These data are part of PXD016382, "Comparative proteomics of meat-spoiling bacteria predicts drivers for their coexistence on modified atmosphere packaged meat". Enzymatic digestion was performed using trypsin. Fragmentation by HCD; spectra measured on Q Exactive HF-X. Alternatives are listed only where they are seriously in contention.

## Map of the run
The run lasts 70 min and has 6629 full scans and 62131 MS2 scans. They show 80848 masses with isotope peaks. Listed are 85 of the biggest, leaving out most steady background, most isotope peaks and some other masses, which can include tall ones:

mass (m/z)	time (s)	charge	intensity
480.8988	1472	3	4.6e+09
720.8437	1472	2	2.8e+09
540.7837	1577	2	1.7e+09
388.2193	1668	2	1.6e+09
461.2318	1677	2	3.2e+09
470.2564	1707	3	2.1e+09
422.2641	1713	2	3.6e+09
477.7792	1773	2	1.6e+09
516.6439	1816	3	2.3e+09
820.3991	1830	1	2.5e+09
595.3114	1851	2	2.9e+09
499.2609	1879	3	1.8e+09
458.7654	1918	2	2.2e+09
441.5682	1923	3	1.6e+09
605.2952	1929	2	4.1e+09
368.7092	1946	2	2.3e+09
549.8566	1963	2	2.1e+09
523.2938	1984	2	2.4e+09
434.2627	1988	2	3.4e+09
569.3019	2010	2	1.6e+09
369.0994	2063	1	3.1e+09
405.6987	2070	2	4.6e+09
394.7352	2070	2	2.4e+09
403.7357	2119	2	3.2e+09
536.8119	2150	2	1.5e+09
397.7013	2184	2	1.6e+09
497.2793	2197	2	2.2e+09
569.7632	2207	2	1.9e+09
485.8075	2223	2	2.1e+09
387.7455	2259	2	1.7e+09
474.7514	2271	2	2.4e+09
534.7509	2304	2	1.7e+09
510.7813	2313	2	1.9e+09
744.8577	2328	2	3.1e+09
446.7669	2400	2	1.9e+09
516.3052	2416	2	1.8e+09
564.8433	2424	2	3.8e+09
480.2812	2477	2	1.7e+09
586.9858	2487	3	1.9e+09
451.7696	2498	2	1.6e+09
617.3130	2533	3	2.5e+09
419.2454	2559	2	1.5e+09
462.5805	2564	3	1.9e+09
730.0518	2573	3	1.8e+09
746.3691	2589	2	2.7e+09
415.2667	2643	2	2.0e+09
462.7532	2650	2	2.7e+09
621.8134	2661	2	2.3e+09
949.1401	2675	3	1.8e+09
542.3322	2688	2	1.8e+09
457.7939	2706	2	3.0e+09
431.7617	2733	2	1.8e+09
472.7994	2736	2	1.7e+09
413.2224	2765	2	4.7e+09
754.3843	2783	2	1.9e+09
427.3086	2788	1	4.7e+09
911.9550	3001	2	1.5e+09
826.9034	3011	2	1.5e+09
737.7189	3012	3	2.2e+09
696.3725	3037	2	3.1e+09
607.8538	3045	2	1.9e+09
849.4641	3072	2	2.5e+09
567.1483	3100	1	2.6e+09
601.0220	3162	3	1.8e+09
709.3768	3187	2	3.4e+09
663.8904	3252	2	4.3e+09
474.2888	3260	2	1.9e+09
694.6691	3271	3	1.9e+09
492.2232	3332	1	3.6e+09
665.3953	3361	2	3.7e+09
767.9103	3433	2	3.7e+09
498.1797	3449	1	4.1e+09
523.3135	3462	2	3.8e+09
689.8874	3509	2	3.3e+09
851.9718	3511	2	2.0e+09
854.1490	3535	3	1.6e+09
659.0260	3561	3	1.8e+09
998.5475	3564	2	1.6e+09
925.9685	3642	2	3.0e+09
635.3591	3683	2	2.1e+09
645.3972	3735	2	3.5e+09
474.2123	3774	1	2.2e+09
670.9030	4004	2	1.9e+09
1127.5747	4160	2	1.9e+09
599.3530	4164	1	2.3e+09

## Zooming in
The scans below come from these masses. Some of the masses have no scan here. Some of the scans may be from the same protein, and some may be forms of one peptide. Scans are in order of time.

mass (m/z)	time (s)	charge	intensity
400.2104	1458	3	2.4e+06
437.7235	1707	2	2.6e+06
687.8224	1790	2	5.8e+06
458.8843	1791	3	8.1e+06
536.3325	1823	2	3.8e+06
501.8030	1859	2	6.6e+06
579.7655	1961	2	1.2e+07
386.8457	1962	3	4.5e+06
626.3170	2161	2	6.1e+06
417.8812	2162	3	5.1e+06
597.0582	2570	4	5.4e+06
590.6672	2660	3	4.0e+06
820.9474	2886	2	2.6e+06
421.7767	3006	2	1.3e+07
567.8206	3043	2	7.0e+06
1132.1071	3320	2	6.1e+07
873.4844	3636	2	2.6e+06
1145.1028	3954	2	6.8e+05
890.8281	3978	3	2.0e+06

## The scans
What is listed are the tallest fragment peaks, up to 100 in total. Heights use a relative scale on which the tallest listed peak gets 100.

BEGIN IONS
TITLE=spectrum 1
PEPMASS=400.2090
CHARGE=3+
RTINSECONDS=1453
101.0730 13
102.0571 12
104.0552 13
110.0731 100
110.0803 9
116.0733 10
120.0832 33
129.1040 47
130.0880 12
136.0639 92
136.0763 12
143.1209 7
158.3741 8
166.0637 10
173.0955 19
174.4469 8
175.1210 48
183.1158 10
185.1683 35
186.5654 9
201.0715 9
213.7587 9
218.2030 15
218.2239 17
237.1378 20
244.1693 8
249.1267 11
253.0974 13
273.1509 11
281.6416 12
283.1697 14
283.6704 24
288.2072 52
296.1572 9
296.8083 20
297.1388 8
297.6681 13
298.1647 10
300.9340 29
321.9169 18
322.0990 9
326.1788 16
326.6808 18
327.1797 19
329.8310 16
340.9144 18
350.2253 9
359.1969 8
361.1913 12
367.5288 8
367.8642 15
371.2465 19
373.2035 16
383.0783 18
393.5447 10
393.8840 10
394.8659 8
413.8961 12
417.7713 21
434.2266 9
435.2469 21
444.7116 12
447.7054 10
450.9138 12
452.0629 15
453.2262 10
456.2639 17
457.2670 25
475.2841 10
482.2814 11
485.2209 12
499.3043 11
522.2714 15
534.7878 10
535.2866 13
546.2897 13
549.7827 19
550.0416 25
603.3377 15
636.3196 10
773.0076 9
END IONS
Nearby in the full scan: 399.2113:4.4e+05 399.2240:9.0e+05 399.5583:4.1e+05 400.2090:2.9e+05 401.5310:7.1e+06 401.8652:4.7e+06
Fragment assignments: 175.1210 y_1 +R, 288.2072 y_2 +L, 435.2469 y_3 +M(+15.99), 350.2253 b_3 +LVH, 522.2714 b_5 +DG, 636.3196 b_6 +N, 371.2465 y_3-CH4SO, 499.3043 y_4-CH4SO, 485.2209 y_8-NH3++, 447.7054 b_8-NH3++, 185.1683 a_2, 101.0730 imm(Q), 104.0552 imm(M), 110.0731 imm(H)
Plausible peptides: {"LVHDGNQM(+15.99)LR": 0.95}
Source protein: DNA mismatch repair protein MutL (mutL, A0AAW9K099)

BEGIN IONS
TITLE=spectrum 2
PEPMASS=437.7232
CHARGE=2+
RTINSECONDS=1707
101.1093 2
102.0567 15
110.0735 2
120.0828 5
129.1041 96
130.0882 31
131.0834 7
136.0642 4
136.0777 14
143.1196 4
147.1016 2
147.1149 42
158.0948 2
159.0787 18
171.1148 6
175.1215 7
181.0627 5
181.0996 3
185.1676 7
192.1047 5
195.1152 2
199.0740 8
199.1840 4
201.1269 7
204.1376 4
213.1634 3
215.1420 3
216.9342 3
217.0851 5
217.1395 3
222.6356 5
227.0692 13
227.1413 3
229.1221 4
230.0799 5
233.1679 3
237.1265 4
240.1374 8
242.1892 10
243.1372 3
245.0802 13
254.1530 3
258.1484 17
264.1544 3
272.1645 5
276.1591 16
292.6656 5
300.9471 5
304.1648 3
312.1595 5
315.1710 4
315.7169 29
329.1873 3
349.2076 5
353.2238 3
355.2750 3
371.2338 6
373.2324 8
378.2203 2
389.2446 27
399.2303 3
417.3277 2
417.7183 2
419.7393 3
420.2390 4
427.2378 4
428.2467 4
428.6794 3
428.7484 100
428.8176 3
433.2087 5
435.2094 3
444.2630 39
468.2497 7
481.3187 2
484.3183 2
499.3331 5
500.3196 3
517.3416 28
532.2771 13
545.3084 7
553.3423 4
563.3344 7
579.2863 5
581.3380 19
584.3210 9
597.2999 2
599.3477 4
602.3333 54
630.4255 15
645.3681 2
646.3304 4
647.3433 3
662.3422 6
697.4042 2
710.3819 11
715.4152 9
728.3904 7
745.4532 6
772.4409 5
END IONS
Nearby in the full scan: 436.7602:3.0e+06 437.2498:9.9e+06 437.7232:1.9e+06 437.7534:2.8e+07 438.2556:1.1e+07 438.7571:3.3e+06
Fragment assignments: 175.1215 y_1 +R, 304.1648 y_2 +E, 433.2087 y_3 +E, 532.2771 y_4 +V, 645.3681 y_5 +I, 230.0799 b_3 +GGD, 158.0948 y_1-NH3, 102.0567 imm(E)
Plausible peptides: {"GGDIVEER": 0.70}
Source protein: DNA mismatch repair protein MutL (mutL, A0AAW9K099), if the peptide is right
Likely co-fragmented peptide: TGLGTPATR [z=2] - 159.0787 b_2, 272.1645 b_3, 329.1873 b_4, 444.2630 y_4, 545.3084 y_5, 602.3333 y_6, 715.4152 y_7, 772.4409 y_8

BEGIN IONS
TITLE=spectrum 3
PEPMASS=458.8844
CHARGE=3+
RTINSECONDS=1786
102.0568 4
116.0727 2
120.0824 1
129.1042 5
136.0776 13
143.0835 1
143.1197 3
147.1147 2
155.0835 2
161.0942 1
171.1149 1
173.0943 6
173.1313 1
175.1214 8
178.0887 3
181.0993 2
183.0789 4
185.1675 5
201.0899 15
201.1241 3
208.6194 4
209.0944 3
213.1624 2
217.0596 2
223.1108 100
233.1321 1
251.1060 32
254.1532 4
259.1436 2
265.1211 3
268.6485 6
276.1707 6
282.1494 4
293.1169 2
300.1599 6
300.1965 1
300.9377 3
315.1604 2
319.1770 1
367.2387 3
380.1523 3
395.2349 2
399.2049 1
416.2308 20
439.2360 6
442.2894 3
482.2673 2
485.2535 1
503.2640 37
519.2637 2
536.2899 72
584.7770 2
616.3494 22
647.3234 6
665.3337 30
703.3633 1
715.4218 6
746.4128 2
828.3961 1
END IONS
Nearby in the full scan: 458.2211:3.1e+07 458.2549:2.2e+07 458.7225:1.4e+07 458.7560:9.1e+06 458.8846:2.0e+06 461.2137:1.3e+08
Fragment assignments: 147.1147 y_1 +K, 276.1707 y_2-H2O, 439.2360 y_3-H2O, 584.7770 y_9-H2O++, 161.0942 a_2, 120.0824 imm(F), 136.0776 imm(Y)
Plausible peptides: {"STEDKNQDYFK": 0.60}
Source protein: DNA mismatch repair protein MutL (mutL, A0AAW9K099), if the peptide is right

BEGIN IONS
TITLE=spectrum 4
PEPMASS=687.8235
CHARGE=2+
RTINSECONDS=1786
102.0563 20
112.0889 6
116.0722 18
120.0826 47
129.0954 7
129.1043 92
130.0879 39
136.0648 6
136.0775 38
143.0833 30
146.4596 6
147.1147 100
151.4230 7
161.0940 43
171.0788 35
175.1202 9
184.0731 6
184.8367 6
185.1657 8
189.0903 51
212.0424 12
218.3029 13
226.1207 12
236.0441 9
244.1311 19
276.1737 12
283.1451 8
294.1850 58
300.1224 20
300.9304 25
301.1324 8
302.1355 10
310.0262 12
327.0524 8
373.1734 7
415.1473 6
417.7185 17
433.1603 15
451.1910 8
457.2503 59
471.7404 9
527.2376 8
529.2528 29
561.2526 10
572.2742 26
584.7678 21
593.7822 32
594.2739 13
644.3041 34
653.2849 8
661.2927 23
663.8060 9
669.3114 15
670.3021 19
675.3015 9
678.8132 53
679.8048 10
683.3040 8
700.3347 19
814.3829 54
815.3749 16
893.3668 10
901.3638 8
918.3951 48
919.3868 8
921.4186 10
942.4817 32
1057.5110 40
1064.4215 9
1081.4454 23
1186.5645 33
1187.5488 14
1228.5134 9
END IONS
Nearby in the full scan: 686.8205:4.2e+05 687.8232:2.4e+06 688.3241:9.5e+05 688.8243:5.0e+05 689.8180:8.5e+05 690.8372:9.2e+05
Fragment assignments: 147.1147 y_1 +K, 294.1850 y_2 +F, 457.2503 y_3 +Y, 572.2742 y_4 +D, 700.3347 y_5 +Q, 814.3829 y_6 +N, 942.4817 y_7 +K, 471.7404 y_7++, 1057.5110 y_8 +D, 529.2528 y_8++, 1186.5645 y_9 +E, 593.7822 y_9++, 644.3041 y_10++ +T, 189.0903 b_2 +ST, 433.1603 b_4 +ED, 561.2526 b_5 +K, 675.3015 b_6 +N, 918.3951 b_8 +QD, 1081.4454 b_9 +Y, 1228.5134 b_10 +F, 129.1043 y_1-H2O, 130.0879 y_1-NH3, 276.1737 y_2-H2O, 683.3040 y_5-NH3, 584.7678 y_9-H2O++, 171.0788 b_2-H2O, 300.1224 b_3-H2O, 415.1473 b_4-H2O, 901.3638 b_8-NH3, 451.1910 b_8-NH3++, 1064.4215 b_9-NH3, 161.0940 a_2, 678.8132 parent-H2O++, 244.1311 internal-DK, 373.1734 internal-EDK, 102.0563 imm(E), 120.0826 imm(F), 136.0775 imm(Y)
Plausible peptides: {"STEDKNQDYFK": 0.99}
Source protein: DNA mismatch repair protein MutL (mutL, A0AAW9K099)

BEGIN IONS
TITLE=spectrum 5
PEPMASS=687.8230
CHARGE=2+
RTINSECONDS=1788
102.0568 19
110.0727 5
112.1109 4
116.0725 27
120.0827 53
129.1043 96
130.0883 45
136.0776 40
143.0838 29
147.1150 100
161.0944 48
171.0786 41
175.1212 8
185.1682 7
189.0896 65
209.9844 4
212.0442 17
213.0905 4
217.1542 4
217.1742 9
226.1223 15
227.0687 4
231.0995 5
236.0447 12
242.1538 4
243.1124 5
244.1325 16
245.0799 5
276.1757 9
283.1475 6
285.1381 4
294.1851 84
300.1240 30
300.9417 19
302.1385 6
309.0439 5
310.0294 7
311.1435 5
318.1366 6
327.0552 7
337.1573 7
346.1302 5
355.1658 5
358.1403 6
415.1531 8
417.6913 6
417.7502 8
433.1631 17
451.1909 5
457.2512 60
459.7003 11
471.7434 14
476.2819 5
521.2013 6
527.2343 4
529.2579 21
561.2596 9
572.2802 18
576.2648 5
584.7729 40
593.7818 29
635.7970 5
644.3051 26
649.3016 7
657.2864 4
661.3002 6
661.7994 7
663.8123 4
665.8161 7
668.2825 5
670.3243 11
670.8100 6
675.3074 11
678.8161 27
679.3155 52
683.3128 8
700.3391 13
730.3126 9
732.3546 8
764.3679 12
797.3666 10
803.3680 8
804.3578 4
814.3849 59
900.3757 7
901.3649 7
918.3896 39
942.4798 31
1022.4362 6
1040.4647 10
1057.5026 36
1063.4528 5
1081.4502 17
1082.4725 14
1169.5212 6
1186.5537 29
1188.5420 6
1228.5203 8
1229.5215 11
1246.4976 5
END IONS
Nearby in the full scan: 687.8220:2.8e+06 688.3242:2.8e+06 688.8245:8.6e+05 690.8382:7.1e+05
Same precursor as scan 4 and at about the same time. Shared peaks include that scan's y_6, y_7, y_7++, y_8, y_8++, y_9, y_9++ and y_10++.
Fragment assignments: 147.1150 y_1 +K, 294.1851 y_2 +F, 457.2512 y_3 +Y, 572.2802 y_4 +D, 700.3391 y_5 +Q, 814.3849 y_6 +N, 942.4798 y_7 +K, 471.7434 y_7++, 1057.5026 y_8 +D, 529.2579 y_8++, 1186.5537 y_9 +E, 593.7818 y_9++, 644.3051 y_10++ +T, 189.0896 b_2 +ST, 318.1366 b_3 +E, 433.1631 b_4 +D, 561.2596 b_5 +K, 675.3074 b_6 +N, 803.3680 b_7 +Q, 918.3896 b_8 +D, 459.7003 b_8++, 1081.4502 b_9 +Y, 1228.5203 b_10 +F, 129.1043 y_1-H2O, 130.0883 y_1-NH3, 276.1757 y_2-H2O, 683.3128 y_5-NH3, 1169.5212 y_9-NH3, 584.7729 y_9-H2O++, 635.7970 y_10-NH3++, 171.0786 b_2-H2O, 300.1240 b_3-H2O, 415.1531 b_4-H2O, 657.2864 b_6-H2O, 900.3757 b_8-H2O, 901.3649 b_8-NH3, 451.1909 b_8-NH3++, 1063.4528 b_9-H2O, 161.0944 a_2, 678.8161 parent-H2O++, 213.0905 internal-TE-H2O, 227.0687 internal-ED-H2O, 231.0995 internal-TE, 243.1124 internal-NQ, 244.1325 internal-DK, 245.0799 internal-ED, 283.1475 internal-YF-CO, 311.1435 internal-YF, 346.1302 internal-TED, 358.1403 internal-NQD, 102.0568 imm(E), 120.0827 imm(F), 136.0776 imm(Y), 1229.5215 b_10 13C
Plausible peptides: {"STEDKNQDYFK": 0.99}
Source protein: DNA mismatch repair protein MutL (mutL, A0AAW9K099)

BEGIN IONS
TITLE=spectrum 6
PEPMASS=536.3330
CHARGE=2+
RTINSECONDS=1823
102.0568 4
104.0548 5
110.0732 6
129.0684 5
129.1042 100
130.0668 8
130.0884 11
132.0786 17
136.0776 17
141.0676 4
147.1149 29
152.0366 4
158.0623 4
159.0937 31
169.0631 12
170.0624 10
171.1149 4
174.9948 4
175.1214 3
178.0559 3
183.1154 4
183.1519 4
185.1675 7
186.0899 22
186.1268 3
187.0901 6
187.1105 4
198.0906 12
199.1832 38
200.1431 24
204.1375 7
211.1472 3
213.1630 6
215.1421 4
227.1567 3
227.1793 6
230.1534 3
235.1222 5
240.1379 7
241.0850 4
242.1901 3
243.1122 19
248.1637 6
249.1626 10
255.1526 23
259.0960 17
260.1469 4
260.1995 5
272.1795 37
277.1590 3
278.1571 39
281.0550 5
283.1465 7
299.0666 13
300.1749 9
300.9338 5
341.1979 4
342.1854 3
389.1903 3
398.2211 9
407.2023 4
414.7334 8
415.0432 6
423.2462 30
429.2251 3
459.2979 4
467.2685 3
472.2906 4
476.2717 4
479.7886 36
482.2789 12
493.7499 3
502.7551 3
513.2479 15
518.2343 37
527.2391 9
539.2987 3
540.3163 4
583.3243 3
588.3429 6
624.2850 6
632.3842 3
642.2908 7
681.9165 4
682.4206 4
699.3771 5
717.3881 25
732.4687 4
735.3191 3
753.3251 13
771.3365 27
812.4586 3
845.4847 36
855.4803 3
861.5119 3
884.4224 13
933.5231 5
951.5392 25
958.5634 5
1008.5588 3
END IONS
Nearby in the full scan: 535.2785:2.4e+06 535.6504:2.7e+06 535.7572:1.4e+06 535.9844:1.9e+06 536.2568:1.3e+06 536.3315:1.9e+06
Fragment assignments: 147.1149 y_1 +K, 260.1995 y_2 +L, 459.2979 y_4 +AQ, 230.1534 y_4++, 588.3429 y_5 +E, 717.3881 y_6 +E, 845.4847 y_7 +K, 423.2462 y_7++, 958.5634 y_8 +I, 479.7886 y_8++, 227.1793 b_2 +LI, 812.4586 b_7, 129.1042 y_1-H2O, 130.0884 y_1-NH3, 242.1901 y_2-H2O, 699.3771 y_6-H2O, 414.7334 y_7-NH3++, 398.2211 b_7-NH3++, 199.1832 a_2, 102.0568 imm(E)
Plausible peptides: {"LIKEEAQLK": 0.99}
Source protein: DNA mismatch repair protein MutL (mutL, A0AAW9K099)

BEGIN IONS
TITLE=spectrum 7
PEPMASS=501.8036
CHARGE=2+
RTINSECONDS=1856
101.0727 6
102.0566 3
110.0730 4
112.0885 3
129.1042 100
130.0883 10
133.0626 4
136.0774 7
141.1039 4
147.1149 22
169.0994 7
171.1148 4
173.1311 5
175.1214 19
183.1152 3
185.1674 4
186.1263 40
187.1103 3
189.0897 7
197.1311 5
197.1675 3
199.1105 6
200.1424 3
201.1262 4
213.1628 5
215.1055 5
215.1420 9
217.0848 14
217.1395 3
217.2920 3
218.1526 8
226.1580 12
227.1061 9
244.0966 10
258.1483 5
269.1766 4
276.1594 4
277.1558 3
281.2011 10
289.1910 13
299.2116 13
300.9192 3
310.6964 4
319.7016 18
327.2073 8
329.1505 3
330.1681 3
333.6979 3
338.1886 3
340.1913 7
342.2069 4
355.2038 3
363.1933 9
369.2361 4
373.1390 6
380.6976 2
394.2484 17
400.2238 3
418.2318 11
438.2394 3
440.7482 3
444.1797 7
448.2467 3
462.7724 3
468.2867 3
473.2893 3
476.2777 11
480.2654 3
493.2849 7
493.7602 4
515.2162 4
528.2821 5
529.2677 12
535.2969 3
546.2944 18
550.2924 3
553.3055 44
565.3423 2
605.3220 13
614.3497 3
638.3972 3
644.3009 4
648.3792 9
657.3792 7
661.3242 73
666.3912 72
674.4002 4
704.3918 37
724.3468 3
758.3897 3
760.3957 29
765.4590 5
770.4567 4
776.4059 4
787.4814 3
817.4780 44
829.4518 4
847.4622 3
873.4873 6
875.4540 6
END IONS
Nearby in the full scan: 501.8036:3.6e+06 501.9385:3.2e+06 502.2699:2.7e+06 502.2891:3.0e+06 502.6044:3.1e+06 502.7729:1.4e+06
Fragment assignments: 147.1149 y_1 +K, 276.1594 y_2 +E, 363.1933 y_3 +S, 476.2777 y_4 +L, 605.3220 y_5 +E, 704.3918 y_6 +V, 817.4780 y_7 +I, 473.2893 y_8++ +K, 186.1263 b_2 +GK, 299.2116 b_3 +I, 129.1042 y_1-H2O, 130.0883 y_1-NH3, 258.1483 y_2-H2O, 169.0994 b_2-NH3, 281.2011 b_3-H2O, 493.2849 parent-NH3++, 330.1681 internal-ELS, 342.2069 internal-IVE, 102.0566 imm(E)
Plausible peptides: {"GKIVELSEK": 0.99}
Source protein: DNA mismatch repair protein MutL (mutL, A0AAW9K099)

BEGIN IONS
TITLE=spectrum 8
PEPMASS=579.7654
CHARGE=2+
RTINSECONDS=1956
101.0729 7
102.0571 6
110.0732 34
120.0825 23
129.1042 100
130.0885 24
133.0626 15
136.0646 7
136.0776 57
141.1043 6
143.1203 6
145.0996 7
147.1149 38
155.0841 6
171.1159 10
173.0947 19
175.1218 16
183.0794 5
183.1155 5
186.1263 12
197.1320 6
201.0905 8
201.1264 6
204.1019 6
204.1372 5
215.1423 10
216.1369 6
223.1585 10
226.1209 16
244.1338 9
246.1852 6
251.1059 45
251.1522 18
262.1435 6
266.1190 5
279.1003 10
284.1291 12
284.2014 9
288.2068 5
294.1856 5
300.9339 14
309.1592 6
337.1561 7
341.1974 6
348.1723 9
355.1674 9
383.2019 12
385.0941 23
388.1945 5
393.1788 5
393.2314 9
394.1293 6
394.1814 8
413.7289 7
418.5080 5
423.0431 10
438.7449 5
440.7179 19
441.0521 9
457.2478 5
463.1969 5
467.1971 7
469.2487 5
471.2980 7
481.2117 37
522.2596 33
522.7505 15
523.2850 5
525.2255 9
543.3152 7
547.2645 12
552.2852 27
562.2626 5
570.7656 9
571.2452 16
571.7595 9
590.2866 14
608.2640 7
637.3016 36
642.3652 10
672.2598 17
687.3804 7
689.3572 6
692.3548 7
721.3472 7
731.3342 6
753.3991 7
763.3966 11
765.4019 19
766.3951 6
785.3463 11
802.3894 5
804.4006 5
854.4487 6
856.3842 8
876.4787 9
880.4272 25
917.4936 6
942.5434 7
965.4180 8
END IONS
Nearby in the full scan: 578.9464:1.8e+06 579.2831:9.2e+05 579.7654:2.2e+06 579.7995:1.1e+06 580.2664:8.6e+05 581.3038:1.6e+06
Fragment assignments: 147.1149 y_1 +K, 394.1814 y_3 +SC(+57.02), 525.2255 y_4 +M, 672.2598 y_5 +M(+15.99), 785.3463 y_6 +I, 393.1788 y_6++, 856.3842 y_7 +A, 201.0905 b_2 +EA, 129.1042 y_1-H2O, 130.0885 y_1-NH3, 608.2640 y_5-CH4SO, 721.3472 y_6-CH4SO, 183.0794 b_2-H2O, 284.1291 b_3-H2O, 355.1674 b_4-H2O, 102.0571 a_1, 173.0947 a_2, 547.2645 parent-CH4SO++
Plausible peptides: {"EATAIM(+15.99)MSC(+57.02)K via the M+1 peak": 0.85}
Source protein: DNA mismatch repair protein MutL (mutL, A0AAW9K099)

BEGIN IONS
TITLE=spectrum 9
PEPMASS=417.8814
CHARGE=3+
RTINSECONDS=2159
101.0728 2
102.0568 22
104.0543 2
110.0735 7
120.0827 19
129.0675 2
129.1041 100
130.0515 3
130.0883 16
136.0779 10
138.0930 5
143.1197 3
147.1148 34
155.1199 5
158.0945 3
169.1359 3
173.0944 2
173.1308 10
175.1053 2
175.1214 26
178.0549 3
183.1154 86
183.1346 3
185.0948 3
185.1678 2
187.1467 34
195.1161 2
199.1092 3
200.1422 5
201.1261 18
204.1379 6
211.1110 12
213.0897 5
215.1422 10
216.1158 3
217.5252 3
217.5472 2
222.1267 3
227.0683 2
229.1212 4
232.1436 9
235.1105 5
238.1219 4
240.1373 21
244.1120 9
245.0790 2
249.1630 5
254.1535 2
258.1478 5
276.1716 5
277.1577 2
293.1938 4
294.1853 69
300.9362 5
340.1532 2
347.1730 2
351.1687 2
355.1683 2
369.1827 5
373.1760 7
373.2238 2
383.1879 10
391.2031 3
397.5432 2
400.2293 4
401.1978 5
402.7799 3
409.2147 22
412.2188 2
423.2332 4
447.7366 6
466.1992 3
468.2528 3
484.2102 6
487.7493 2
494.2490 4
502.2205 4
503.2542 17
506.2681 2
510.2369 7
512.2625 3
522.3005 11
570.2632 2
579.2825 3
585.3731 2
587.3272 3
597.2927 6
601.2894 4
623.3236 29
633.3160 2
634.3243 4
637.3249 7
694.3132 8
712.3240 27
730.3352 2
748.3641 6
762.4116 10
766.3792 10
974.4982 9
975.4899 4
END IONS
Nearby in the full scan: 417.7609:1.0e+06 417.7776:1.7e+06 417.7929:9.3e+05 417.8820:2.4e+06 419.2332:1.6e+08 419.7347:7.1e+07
Fragment assignments: 147.1148 y_1 +K, 294.1853 y_2 +F, 409.2147 y_3 +D, 522.3005 y_4 +L, 637.3249 y_5 +D, 766.3792 y_6 +E, 447.7366 y_7++ +K, 512.2625 y_8++ +E, 229.1212 b_2 +EV, 730.3352 b_6, 129.1041 y_1-H2O, 130.0883 y_1-NH3, 277.1577 y_2-NH3, 391.2031 y_3-H2O, 748.3641 y_6-H2O, 503.2542 y_8-H2O++, 211.1110 b_2-H2O, 340.1532 b_3-H2O, 468.2528 b_4-H2O, 597.2927 b_5-H2O, 712.3240 b_6-H2O, 102.0568 a_1, 201.1261 a_2, 355.1683 internal-KED-H2O, 373.1760 internal-KED, 502.2205 internal-EKED, 120.0827 imm(F)
Plausible peptides: {"EVEKEDLDFK": 0.99}
Source protein: DNA mismatch repair protein MutL (mutL, A0AAW9K099)

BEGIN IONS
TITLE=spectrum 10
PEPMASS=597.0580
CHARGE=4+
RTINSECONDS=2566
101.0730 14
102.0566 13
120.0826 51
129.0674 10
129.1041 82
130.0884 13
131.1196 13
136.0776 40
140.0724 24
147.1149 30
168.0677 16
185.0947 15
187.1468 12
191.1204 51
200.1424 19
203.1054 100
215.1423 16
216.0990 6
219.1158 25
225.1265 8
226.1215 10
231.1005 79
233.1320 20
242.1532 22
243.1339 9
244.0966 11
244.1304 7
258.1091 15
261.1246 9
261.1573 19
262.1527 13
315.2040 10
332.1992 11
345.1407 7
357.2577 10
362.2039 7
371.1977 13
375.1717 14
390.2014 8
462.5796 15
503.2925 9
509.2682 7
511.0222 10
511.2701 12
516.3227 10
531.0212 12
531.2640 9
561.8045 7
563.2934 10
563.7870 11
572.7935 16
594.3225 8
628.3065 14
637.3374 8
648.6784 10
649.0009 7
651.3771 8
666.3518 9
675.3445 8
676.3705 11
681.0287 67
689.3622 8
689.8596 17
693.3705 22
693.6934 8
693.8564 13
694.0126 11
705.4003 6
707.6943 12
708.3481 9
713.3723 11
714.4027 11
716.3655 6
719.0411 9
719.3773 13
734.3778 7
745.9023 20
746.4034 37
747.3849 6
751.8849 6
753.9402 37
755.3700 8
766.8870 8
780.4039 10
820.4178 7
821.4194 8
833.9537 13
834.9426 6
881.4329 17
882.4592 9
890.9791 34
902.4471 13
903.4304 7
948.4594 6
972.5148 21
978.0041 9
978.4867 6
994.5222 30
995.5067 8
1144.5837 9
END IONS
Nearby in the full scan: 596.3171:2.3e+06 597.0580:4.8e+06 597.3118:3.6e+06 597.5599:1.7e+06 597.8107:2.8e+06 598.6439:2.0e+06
Fragment assignments: 147.1149 y_1 +K, 261.1573 y_2 +N, 362.2039 y_3 +T, 637.3374 y_5 +QF, 753.9402 y_13++, 833.9537 y_14++ +C(+57.02), 890.9791 y_15++ +N, 594.3225 y_15+++, 972.5148 y_16++ +Y, 648.6784 y_16+++, 681.0287 y_17+++ +P, 511.0222 y_17++++, 719.0411 y_18+++ +N, 231.1005 b_2 +TE, 345.1407 b_3 +N, 675.3445 b_17+++, 129.1041 y_1-H2O, 130.0884 y_1-NH3, 244.1304 y_2-NH3, 882.4592 y_15-NH3++, 203.1054 a_2, 375.1717 internal-NPY, 101.0730 imm(Q), 102.0566 imm(E), 120.0826 imm(F), 136.0776 imm(Y), 511.2701 y_17++++ 13C, 719.3773 y_18+++ 13C
Plausible peptides: {"TENPYNC(+57.02)PHGRPVLIQFTNK": 0.99}
Source protein: DNA mismatch repair protein MutL (mutL, A0AAW9K099)

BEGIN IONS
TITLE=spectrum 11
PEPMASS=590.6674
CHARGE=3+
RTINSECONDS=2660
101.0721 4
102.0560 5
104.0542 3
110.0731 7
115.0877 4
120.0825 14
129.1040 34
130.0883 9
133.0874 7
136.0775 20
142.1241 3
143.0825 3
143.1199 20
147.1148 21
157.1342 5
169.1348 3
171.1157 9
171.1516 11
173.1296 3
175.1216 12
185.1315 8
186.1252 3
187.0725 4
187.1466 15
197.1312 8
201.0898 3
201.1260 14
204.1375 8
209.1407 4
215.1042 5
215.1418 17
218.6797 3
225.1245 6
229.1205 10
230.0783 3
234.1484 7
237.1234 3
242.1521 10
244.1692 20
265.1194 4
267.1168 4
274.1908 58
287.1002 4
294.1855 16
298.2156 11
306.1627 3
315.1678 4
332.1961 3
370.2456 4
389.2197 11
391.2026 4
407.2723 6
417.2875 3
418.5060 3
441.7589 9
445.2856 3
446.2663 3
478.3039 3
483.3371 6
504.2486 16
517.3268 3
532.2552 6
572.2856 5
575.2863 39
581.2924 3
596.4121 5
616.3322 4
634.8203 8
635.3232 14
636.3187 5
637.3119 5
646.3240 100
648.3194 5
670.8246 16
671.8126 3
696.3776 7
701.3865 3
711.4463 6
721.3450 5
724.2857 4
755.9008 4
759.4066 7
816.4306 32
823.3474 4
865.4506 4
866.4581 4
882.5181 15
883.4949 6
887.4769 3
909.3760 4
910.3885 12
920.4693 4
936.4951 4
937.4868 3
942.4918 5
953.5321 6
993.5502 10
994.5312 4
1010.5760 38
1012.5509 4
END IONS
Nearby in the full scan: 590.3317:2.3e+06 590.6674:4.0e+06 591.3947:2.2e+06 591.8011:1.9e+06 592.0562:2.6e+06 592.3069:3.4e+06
Fragment assignments: 175.1216 y_1 +R, 274.1908 y_2 +V, 389.2197 y_3 +D, 504.2486 y_4 +D, 575.2863 y_5 +A, 646.3240 y_6 +A, 759.4066 y_7 +I, 816.4306 y_8 +G, 887.4769 y_9 +A, 370.2456 b_3 +KIQ, 483.3371 b_4 +I, 596.4121 b_5 +I, 711.4463 b_6 +D, 882.5181 b_8 +NG, 441.7589 b_8++, 1010.5760 b_10 +AG, 634.8203 y_13-H2O++, 635.3232 y_13-NH3++, 755.9008 y_15-NH3++, 993.5502 b_10-NH3, 242.1521 internal-AGI, 287.1002 internal-DNG, 101.0721 imm(Q)
Plausible peptides: {"KIQIIDNGAGIAADDVR via the M+1 peak": 0.99}
Source protein: DNA mismatch repair protein MutL (mutL, A0AAW9K099)

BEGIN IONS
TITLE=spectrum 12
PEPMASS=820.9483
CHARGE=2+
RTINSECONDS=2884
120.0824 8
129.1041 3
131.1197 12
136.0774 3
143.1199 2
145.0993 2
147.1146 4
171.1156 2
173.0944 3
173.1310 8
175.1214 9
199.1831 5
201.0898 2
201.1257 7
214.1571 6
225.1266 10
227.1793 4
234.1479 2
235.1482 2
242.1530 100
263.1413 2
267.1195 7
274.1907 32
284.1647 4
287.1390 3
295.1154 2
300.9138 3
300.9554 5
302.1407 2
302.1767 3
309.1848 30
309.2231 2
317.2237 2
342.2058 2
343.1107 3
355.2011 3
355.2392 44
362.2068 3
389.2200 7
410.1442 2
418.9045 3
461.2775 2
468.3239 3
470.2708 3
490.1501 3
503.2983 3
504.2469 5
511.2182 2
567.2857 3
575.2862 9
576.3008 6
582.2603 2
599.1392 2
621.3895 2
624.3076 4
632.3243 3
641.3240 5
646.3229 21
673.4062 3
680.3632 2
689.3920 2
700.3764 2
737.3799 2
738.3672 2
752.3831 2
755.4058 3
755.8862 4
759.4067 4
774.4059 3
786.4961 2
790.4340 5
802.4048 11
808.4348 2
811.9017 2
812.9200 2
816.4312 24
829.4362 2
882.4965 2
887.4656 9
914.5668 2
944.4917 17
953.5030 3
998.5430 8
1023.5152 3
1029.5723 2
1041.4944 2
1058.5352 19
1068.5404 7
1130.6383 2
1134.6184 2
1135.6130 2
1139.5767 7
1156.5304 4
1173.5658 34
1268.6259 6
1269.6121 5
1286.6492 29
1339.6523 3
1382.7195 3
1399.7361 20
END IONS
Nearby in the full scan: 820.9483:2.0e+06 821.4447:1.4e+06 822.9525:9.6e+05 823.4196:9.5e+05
Fragment assignments: 175.1214 y_1 +R, 274.1907 y_2 +V, 389.2200 y_3 +D, 504.2469 y_4 +D, 575.2862 y_5 +A, 646.3229 y_6 +A, 759.4067 y_7 +I, 816.4312 y_8 +G, 887.4656 y_9 +A, 944.4917 y_10 +G, 1058.5352 y_11 +N, 1173.5658 y_12 +D, 1286.6492 y_13 +I, 1399.7361 y_14 +I, 700.3764 y_14++, 242.1530 b_2 +IQ, 355.2392 b_3 +I, 468.3239 b_4 +I, 1156.5304 y_12-NH3, 1269.6121 y_13-NH3, 1382.7195 y_14-NH3, 755.8862 y_15-NH3++, 225.1266 b_2-NH3, 680.3632 b_6-NH3, 808.4348 b_8-NH3, 214.1571 a_2, 143.1199 internal-GI-CO, 171.1156 internal-GI, 199.1831 internal-II-CO, 227.1793 internal-II, 342.2058 internal-IID
Plausible peptides: {"IQIIDNGAGIAADDVR": 0.99}
Source protein: DNA mismatch repair protein MutL (mutL, A0AAW9K099)

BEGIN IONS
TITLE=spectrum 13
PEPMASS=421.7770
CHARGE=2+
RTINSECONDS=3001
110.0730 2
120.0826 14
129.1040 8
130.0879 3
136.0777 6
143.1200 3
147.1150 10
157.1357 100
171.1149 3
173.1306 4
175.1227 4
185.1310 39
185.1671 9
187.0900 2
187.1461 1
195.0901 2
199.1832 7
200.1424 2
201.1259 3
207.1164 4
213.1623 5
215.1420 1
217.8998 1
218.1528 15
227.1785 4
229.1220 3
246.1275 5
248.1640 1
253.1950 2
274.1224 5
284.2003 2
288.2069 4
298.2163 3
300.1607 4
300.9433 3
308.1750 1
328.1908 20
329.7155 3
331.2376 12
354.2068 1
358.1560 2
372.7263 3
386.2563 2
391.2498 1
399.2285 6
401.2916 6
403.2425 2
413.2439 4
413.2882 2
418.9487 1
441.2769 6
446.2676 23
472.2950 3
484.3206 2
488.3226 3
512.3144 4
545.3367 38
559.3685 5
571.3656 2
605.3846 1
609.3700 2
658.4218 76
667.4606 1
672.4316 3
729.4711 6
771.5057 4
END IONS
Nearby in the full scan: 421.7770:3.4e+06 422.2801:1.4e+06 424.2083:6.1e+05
Fragment assignments: 147.1150 y_1 +K, 218.1528 y_2 +A, 331.2376 y_3 +L, 446.2676 y_4 +D, 545.3367 y_5 +V, 658.4218 y_6 +L, 329.7155 y_6++, 771.5057 y_7 +L, 386.2563 y_7++, 185.1310 b_2 +AL, 298.2163 b_3 +L, 512.3144 b_5 +VD, 129.1040 y_1-H2O, 130.0879 y_1-NH3, 200.1424 y_2-H2O, 201.1259 y_2-NH3, 157.1357 a_2, 484.3206 a_5, 185.1671 internal-LV-CO, 199.1832 internal-LL-CO, 213.1623 internal-LV, 227.1785 internal-LL, 229.1220 internal-DL, 300.1607 internal-DLA, 328.1908 internal-LVD, 399.2285 internal-VDLA, 441.2769 internal-LLVD
Plausible peptides: {"ALLVDLAK": 0.99}
Source protein: DNA mismatch repair protein MutL (mutL, A0AAW9K099)

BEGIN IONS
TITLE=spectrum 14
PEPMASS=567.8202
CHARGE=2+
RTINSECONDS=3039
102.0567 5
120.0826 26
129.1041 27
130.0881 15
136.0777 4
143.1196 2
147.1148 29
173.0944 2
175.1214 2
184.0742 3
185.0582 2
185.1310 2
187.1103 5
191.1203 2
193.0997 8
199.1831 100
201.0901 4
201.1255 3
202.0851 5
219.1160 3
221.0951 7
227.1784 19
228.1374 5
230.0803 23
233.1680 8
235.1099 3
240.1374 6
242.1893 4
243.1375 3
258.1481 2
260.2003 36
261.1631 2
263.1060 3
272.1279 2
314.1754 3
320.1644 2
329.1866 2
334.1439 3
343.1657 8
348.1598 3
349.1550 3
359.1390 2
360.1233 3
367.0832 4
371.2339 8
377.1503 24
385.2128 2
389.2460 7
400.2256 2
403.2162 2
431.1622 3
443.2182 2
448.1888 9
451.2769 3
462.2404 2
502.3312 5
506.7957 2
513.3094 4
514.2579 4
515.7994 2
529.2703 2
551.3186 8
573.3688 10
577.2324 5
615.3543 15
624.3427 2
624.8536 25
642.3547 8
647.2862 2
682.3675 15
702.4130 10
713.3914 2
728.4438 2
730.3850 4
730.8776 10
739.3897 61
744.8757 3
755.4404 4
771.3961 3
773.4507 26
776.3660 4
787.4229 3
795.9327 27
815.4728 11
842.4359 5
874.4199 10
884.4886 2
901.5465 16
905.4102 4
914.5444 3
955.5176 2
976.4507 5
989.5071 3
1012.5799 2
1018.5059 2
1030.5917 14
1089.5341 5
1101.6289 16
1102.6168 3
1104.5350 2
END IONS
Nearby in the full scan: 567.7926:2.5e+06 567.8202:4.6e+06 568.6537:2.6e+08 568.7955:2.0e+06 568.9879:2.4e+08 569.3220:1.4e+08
Fragment assignments: 175.1214 y_1 +R, 615.3543 y_5, 728.4438 y_6 +L, 815.4728 y_7 +S, 914.5444 y_8 +V, 221.0951 b_2 +GY, 320.1644 b_3 +V, 193.0997 a_2, 102.0567 imm(E), 136.0777 imm(Y)
Plausible peptides: {"GYVSLPELTR": 0.90}
Source protein: DNA mismatch repair protein MutL (mutL, A0AAW9K099)
Likely co-fragmented peptide: IINDFAEKAEALEIK [z=3] - 147.1148 y_1, 227.1784 b_2, 260.2003 y_2, 389.2460 y_3, 502.3312 y_4, 573.3688 y_5, 702.4130 y_6, 773.4507 y_7, 901.5465 y_8, 1030.5917 y_9, 1101.6289 y_10

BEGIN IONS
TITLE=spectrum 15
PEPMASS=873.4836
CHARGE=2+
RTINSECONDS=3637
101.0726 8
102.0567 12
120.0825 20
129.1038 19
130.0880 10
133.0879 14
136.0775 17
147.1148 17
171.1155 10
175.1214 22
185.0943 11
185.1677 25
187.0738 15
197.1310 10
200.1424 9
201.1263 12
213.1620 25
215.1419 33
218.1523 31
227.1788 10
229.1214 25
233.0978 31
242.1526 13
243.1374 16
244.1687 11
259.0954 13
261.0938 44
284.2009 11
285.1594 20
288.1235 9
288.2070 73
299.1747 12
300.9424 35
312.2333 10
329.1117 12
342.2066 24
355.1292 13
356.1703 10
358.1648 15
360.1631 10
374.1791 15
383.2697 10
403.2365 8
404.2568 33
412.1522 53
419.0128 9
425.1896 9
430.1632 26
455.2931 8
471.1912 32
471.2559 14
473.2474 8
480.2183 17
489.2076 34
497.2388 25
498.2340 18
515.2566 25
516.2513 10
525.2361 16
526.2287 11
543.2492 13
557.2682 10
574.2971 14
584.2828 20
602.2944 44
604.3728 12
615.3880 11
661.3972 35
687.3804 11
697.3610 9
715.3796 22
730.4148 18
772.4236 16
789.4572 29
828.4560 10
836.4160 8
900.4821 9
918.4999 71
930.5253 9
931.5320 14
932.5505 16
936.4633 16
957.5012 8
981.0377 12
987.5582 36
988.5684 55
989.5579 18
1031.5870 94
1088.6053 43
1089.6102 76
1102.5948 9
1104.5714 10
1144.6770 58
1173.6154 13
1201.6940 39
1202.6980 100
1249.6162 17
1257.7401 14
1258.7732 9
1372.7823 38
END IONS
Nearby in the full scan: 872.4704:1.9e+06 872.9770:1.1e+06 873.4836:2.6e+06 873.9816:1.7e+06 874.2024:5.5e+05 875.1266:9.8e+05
Fragment assignments: 147.1148 y_1 +K, 218.1523 y_2 +A, 404.2568 y_4 +SV, 604.3728 y_6 +SI, 661.3972 y_7 +G, 789.4572 y_8 +Q, 918.4999 y_9 +E, 1031.5870 y_10 +L, 1144.6770 y_11 +L, 1372.7823 y_13 +DL, 261.0938 b_2 +EM, 374.1791 b_3 +I, 489.2076 b_4 +D, 602.2944 b_5 +L, 715.3796 b_6 +L, 828.4560 b_7 +L, 957.5012 b_8 +E, 129.1038 y_1-H2O, 130.0880 y_1-NH3, 200.1424 y_2-H2O, 201.1263 y_2-NH3, 772.4236 y_8-NH3, 900.4821 y_9-H2O, 356.1703 b_3-H2O, 471.1912 b_4-H2O, 584.2828 b_5-H2O, 697.3610 b_6-H2O, 102.0567 a_1, 233.0978 a_2, 574.2971 a_5, 687.3804 a_6, 342.2066 internal-IDL, 360.1631 internal-MID, 455.2931 internal-IDLL, 473.2474 internal-MIDL, 101.0726 imm(Q)
Plausible peptides: {"EMIDLLLEQGSISVAK": 0.99}
Source protein: DNA mismatch repair protein MutL (mutL, A0AAW9K099)

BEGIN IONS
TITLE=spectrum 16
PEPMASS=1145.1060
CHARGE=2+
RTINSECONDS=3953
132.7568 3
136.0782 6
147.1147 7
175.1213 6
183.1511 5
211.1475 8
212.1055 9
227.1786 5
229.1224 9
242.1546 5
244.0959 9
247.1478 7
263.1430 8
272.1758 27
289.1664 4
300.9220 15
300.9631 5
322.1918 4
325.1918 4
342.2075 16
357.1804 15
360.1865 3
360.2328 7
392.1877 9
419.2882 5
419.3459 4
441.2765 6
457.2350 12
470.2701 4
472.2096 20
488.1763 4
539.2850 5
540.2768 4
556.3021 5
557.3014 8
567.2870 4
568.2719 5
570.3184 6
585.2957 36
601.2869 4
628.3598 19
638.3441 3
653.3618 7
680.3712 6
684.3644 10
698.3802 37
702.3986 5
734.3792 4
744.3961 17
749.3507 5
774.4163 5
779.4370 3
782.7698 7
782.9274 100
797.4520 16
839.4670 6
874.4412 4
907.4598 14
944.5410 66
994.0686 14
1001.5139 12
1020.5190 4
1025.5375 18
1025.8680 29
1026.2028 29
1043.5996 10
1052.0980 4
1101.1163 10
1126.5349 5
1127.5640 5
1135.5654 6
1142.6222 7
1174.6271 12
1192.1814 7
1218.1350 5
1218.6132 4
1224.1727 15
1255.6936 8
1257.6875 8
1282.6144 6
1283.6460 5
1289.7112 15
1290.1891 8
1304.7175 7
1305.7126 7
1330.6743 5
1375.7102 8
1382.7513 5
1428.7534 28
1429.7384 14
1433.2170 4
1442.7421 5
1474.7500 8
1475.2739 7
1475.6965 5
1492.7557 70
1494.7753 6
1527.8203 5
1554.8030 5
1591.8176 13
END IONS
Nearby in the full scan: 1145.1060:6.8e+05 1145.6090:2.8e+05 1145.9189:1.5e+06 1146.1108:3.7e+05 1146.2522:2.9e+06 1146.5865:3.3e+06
Fragment assignments: 147.1147 y_1 +K, 744.3961 y_7, 907.4598 y_8 +Y, 1135.5654 y_10 +LD, 1282.6144 y_11 +M(+15.99), 1492.7557 y_13 +PI, 1591.8176 y_14 +V, 229.1224 b_2 +DL, 357.1804 b_3 +Q, 472.2096 b_4 +D, 585.2957 b_5 +L, 698.3802 b_6 +L, 797.4520 b_7 +V, 1382.7513 b_12, 1218.6132 y_11-CH4SO, 1428.7534 y_13-CH4SO, 1474.7500 y_13-H2O, 1527.8203 y_14-CH4SO, 567.2870 b_5-H2O, 568.2719 b_5-NH3, 680.3712 b_6-H2O, 779.4370 b_7-H2O, 557.3014 a_5, 342.2075 internal-DLL, 392.1877 internal-LDY, 441.2765 internal-DLLV, 470.2701 internal-LQDL, 136.0782 imm(Y)
Plausible peptides: {"DLQDLLVPIM(+15.99)LDYPNSDAIK": 0.99}
Source protein: DNA mismatch repair protein MutL (mutL, A0AAW9K099)

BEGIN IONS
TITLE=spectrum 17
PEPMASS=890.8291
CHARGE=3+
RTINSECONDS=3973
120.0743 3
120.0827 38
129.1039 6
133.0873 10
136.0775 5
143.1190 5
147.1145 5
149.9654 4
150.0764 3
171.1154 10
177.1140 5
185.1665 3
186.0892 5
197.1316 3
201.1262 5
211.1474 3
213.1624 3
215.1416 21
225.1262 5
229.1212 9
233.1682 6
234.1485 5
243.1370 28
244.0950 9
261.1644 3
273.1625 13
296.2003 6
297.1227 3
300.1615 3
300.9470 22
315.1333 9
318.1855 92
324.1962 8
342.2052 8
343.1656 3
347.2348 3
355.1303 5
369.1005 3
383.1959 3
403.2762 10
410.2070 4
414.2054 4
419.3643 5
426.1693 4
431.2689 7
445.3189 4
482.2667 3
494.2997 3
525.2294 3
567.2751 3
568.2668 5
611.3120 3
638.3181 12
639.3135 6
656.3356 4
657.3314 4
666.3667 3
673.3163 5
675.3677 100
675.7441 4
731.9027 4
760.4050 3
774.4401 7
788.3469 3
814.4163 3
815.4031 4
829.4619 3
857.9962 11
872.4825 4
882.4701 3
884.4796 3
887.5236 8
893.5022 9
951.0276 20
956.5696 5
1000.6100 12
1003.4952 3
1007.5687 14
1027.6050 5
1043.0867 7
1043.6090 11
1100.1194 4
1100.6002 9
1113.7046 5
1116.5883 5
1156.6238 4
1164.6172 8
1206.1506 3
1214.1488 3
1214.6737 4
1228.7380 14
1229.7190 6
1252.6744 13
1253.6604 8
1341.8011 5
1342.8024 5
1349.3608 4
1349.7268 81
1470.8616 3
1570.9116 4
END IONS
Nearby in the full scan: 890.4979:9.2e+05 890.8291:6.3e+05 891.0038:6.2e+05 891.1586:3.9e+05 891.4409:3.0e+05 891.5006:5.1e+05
Fragment assignments: 147.1145 y_1 +K, 445.3189 y_4 +GLK, 774.4401 y_7 +EEA, 887.5236 y_8 +I, 1000.6100 y_9 +L, 1113.7046 y_10 +I, 1228.7380 y_11 +D, 1341.8011 y_12 +I, 1570.9116 y_14 +TQ, 829.4619 y_15++ +S, 857.9962 y_16++ +G, 893.5022 y_17++ +A, 951.0276 y_18++ +D, 1007.5687 y_19++ +I, 1043.0867 y_20++ +A, 1100.1194 y_21++ +N, 1164.6172 y_22++ +E, 1214.1488 y_23++ +V, 243.1370 b_2 +EL, 342.2052 b_3 +V, 656.3356 b_6 +ENA, 129.1039 y_1-H2O, 225.1262 b_2-H2O, 324.1962 b_3-H2O, 567.2751 b_5-H2O, 568.2668 b_5-NH3, 638.3181 b_6-H2O, 639.3135 b_6-NH3, 1253.6604 b_24-NH3++, 215.1416 a_2, 884.4796 parent-H2O+++, 244.0950 internal-DAG, 297.1227 internal-ENA-H2O, 315.1333 internal-ENA, 343.1656 internal-VEN, 414.2054 internal-VENA, 1342.8024 y_12 13C
Plausible peptides: {"ELVENAIDAGSTQIDILIEEAGLKK via the M+1 peak": 0.99}
Source protein: DNA mismatch repair protein MutL (mutL, A0AAW9K099)

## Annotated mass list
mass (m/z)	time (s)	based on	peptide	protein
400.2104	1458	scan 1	LVHDGNQM(+15.99)LR	mutL
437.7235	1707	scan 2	GGDIVEER (uncertain)	mutL, if the peptide is right
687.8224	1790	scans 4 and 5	STEDKNQDYFK	mutL
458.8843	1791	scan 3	STEDKNQDYFK (uncertain)	mutL, if the peptide is right
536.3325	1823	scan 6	LIKEEAQLK	mutL
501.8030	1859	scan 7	GKIVELSEK	mutL
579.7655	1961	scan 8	EATAIM(+15.99)MSC(+57.02)K via the M+1 peak	mutL
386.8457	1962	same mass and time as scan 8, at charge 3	EATAIM(+15.99)MSC(+57.02)K via the M+1 peak	mutL
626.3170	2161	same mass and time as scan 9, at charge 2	EVEKEDLDFK	mutL
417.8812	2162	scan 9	EVEKEDLDFK	mutL
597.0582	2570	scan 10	TENPYNC(+57.02)PHGRPVLIQFTNK	mutL
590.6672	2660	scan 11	KIQIIDNGAGIAADDVR via the M+1 peak	mutL
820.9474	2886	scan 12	IQIIDNGAGIAADDVR	mutL
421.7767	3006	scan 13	ALLVDLAK	mutL
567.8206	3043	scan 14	GYVSLPELTR	mutL
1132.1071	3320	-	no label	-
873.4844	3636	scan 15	EMIDLLLEQGSISVAK	mutL
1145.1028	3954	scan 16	DLQDLLVPIM(+15.99)LDYPNSDAIK	mutL
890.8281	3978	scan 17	ELVENAIDAGSTQIDILIEEAGLKK via the M+1 peak	mutL

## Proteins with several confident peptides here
- Scans 1, 4, 5, 6, 7, 8, 9, 10, 11, 12, 13, 14, 15, 16 and 17: 14 peptides of DNA mismatch repair protein MutL (mutL, A0AAW9K099). These scans cover residues 2-10, 30-70, 188-197, 222-231, 234-243, 389-399, 498-506, 562-581, 624-639, 642-651 and 667-694 of its 707 residues. Scans 2 and 3 may belong here too.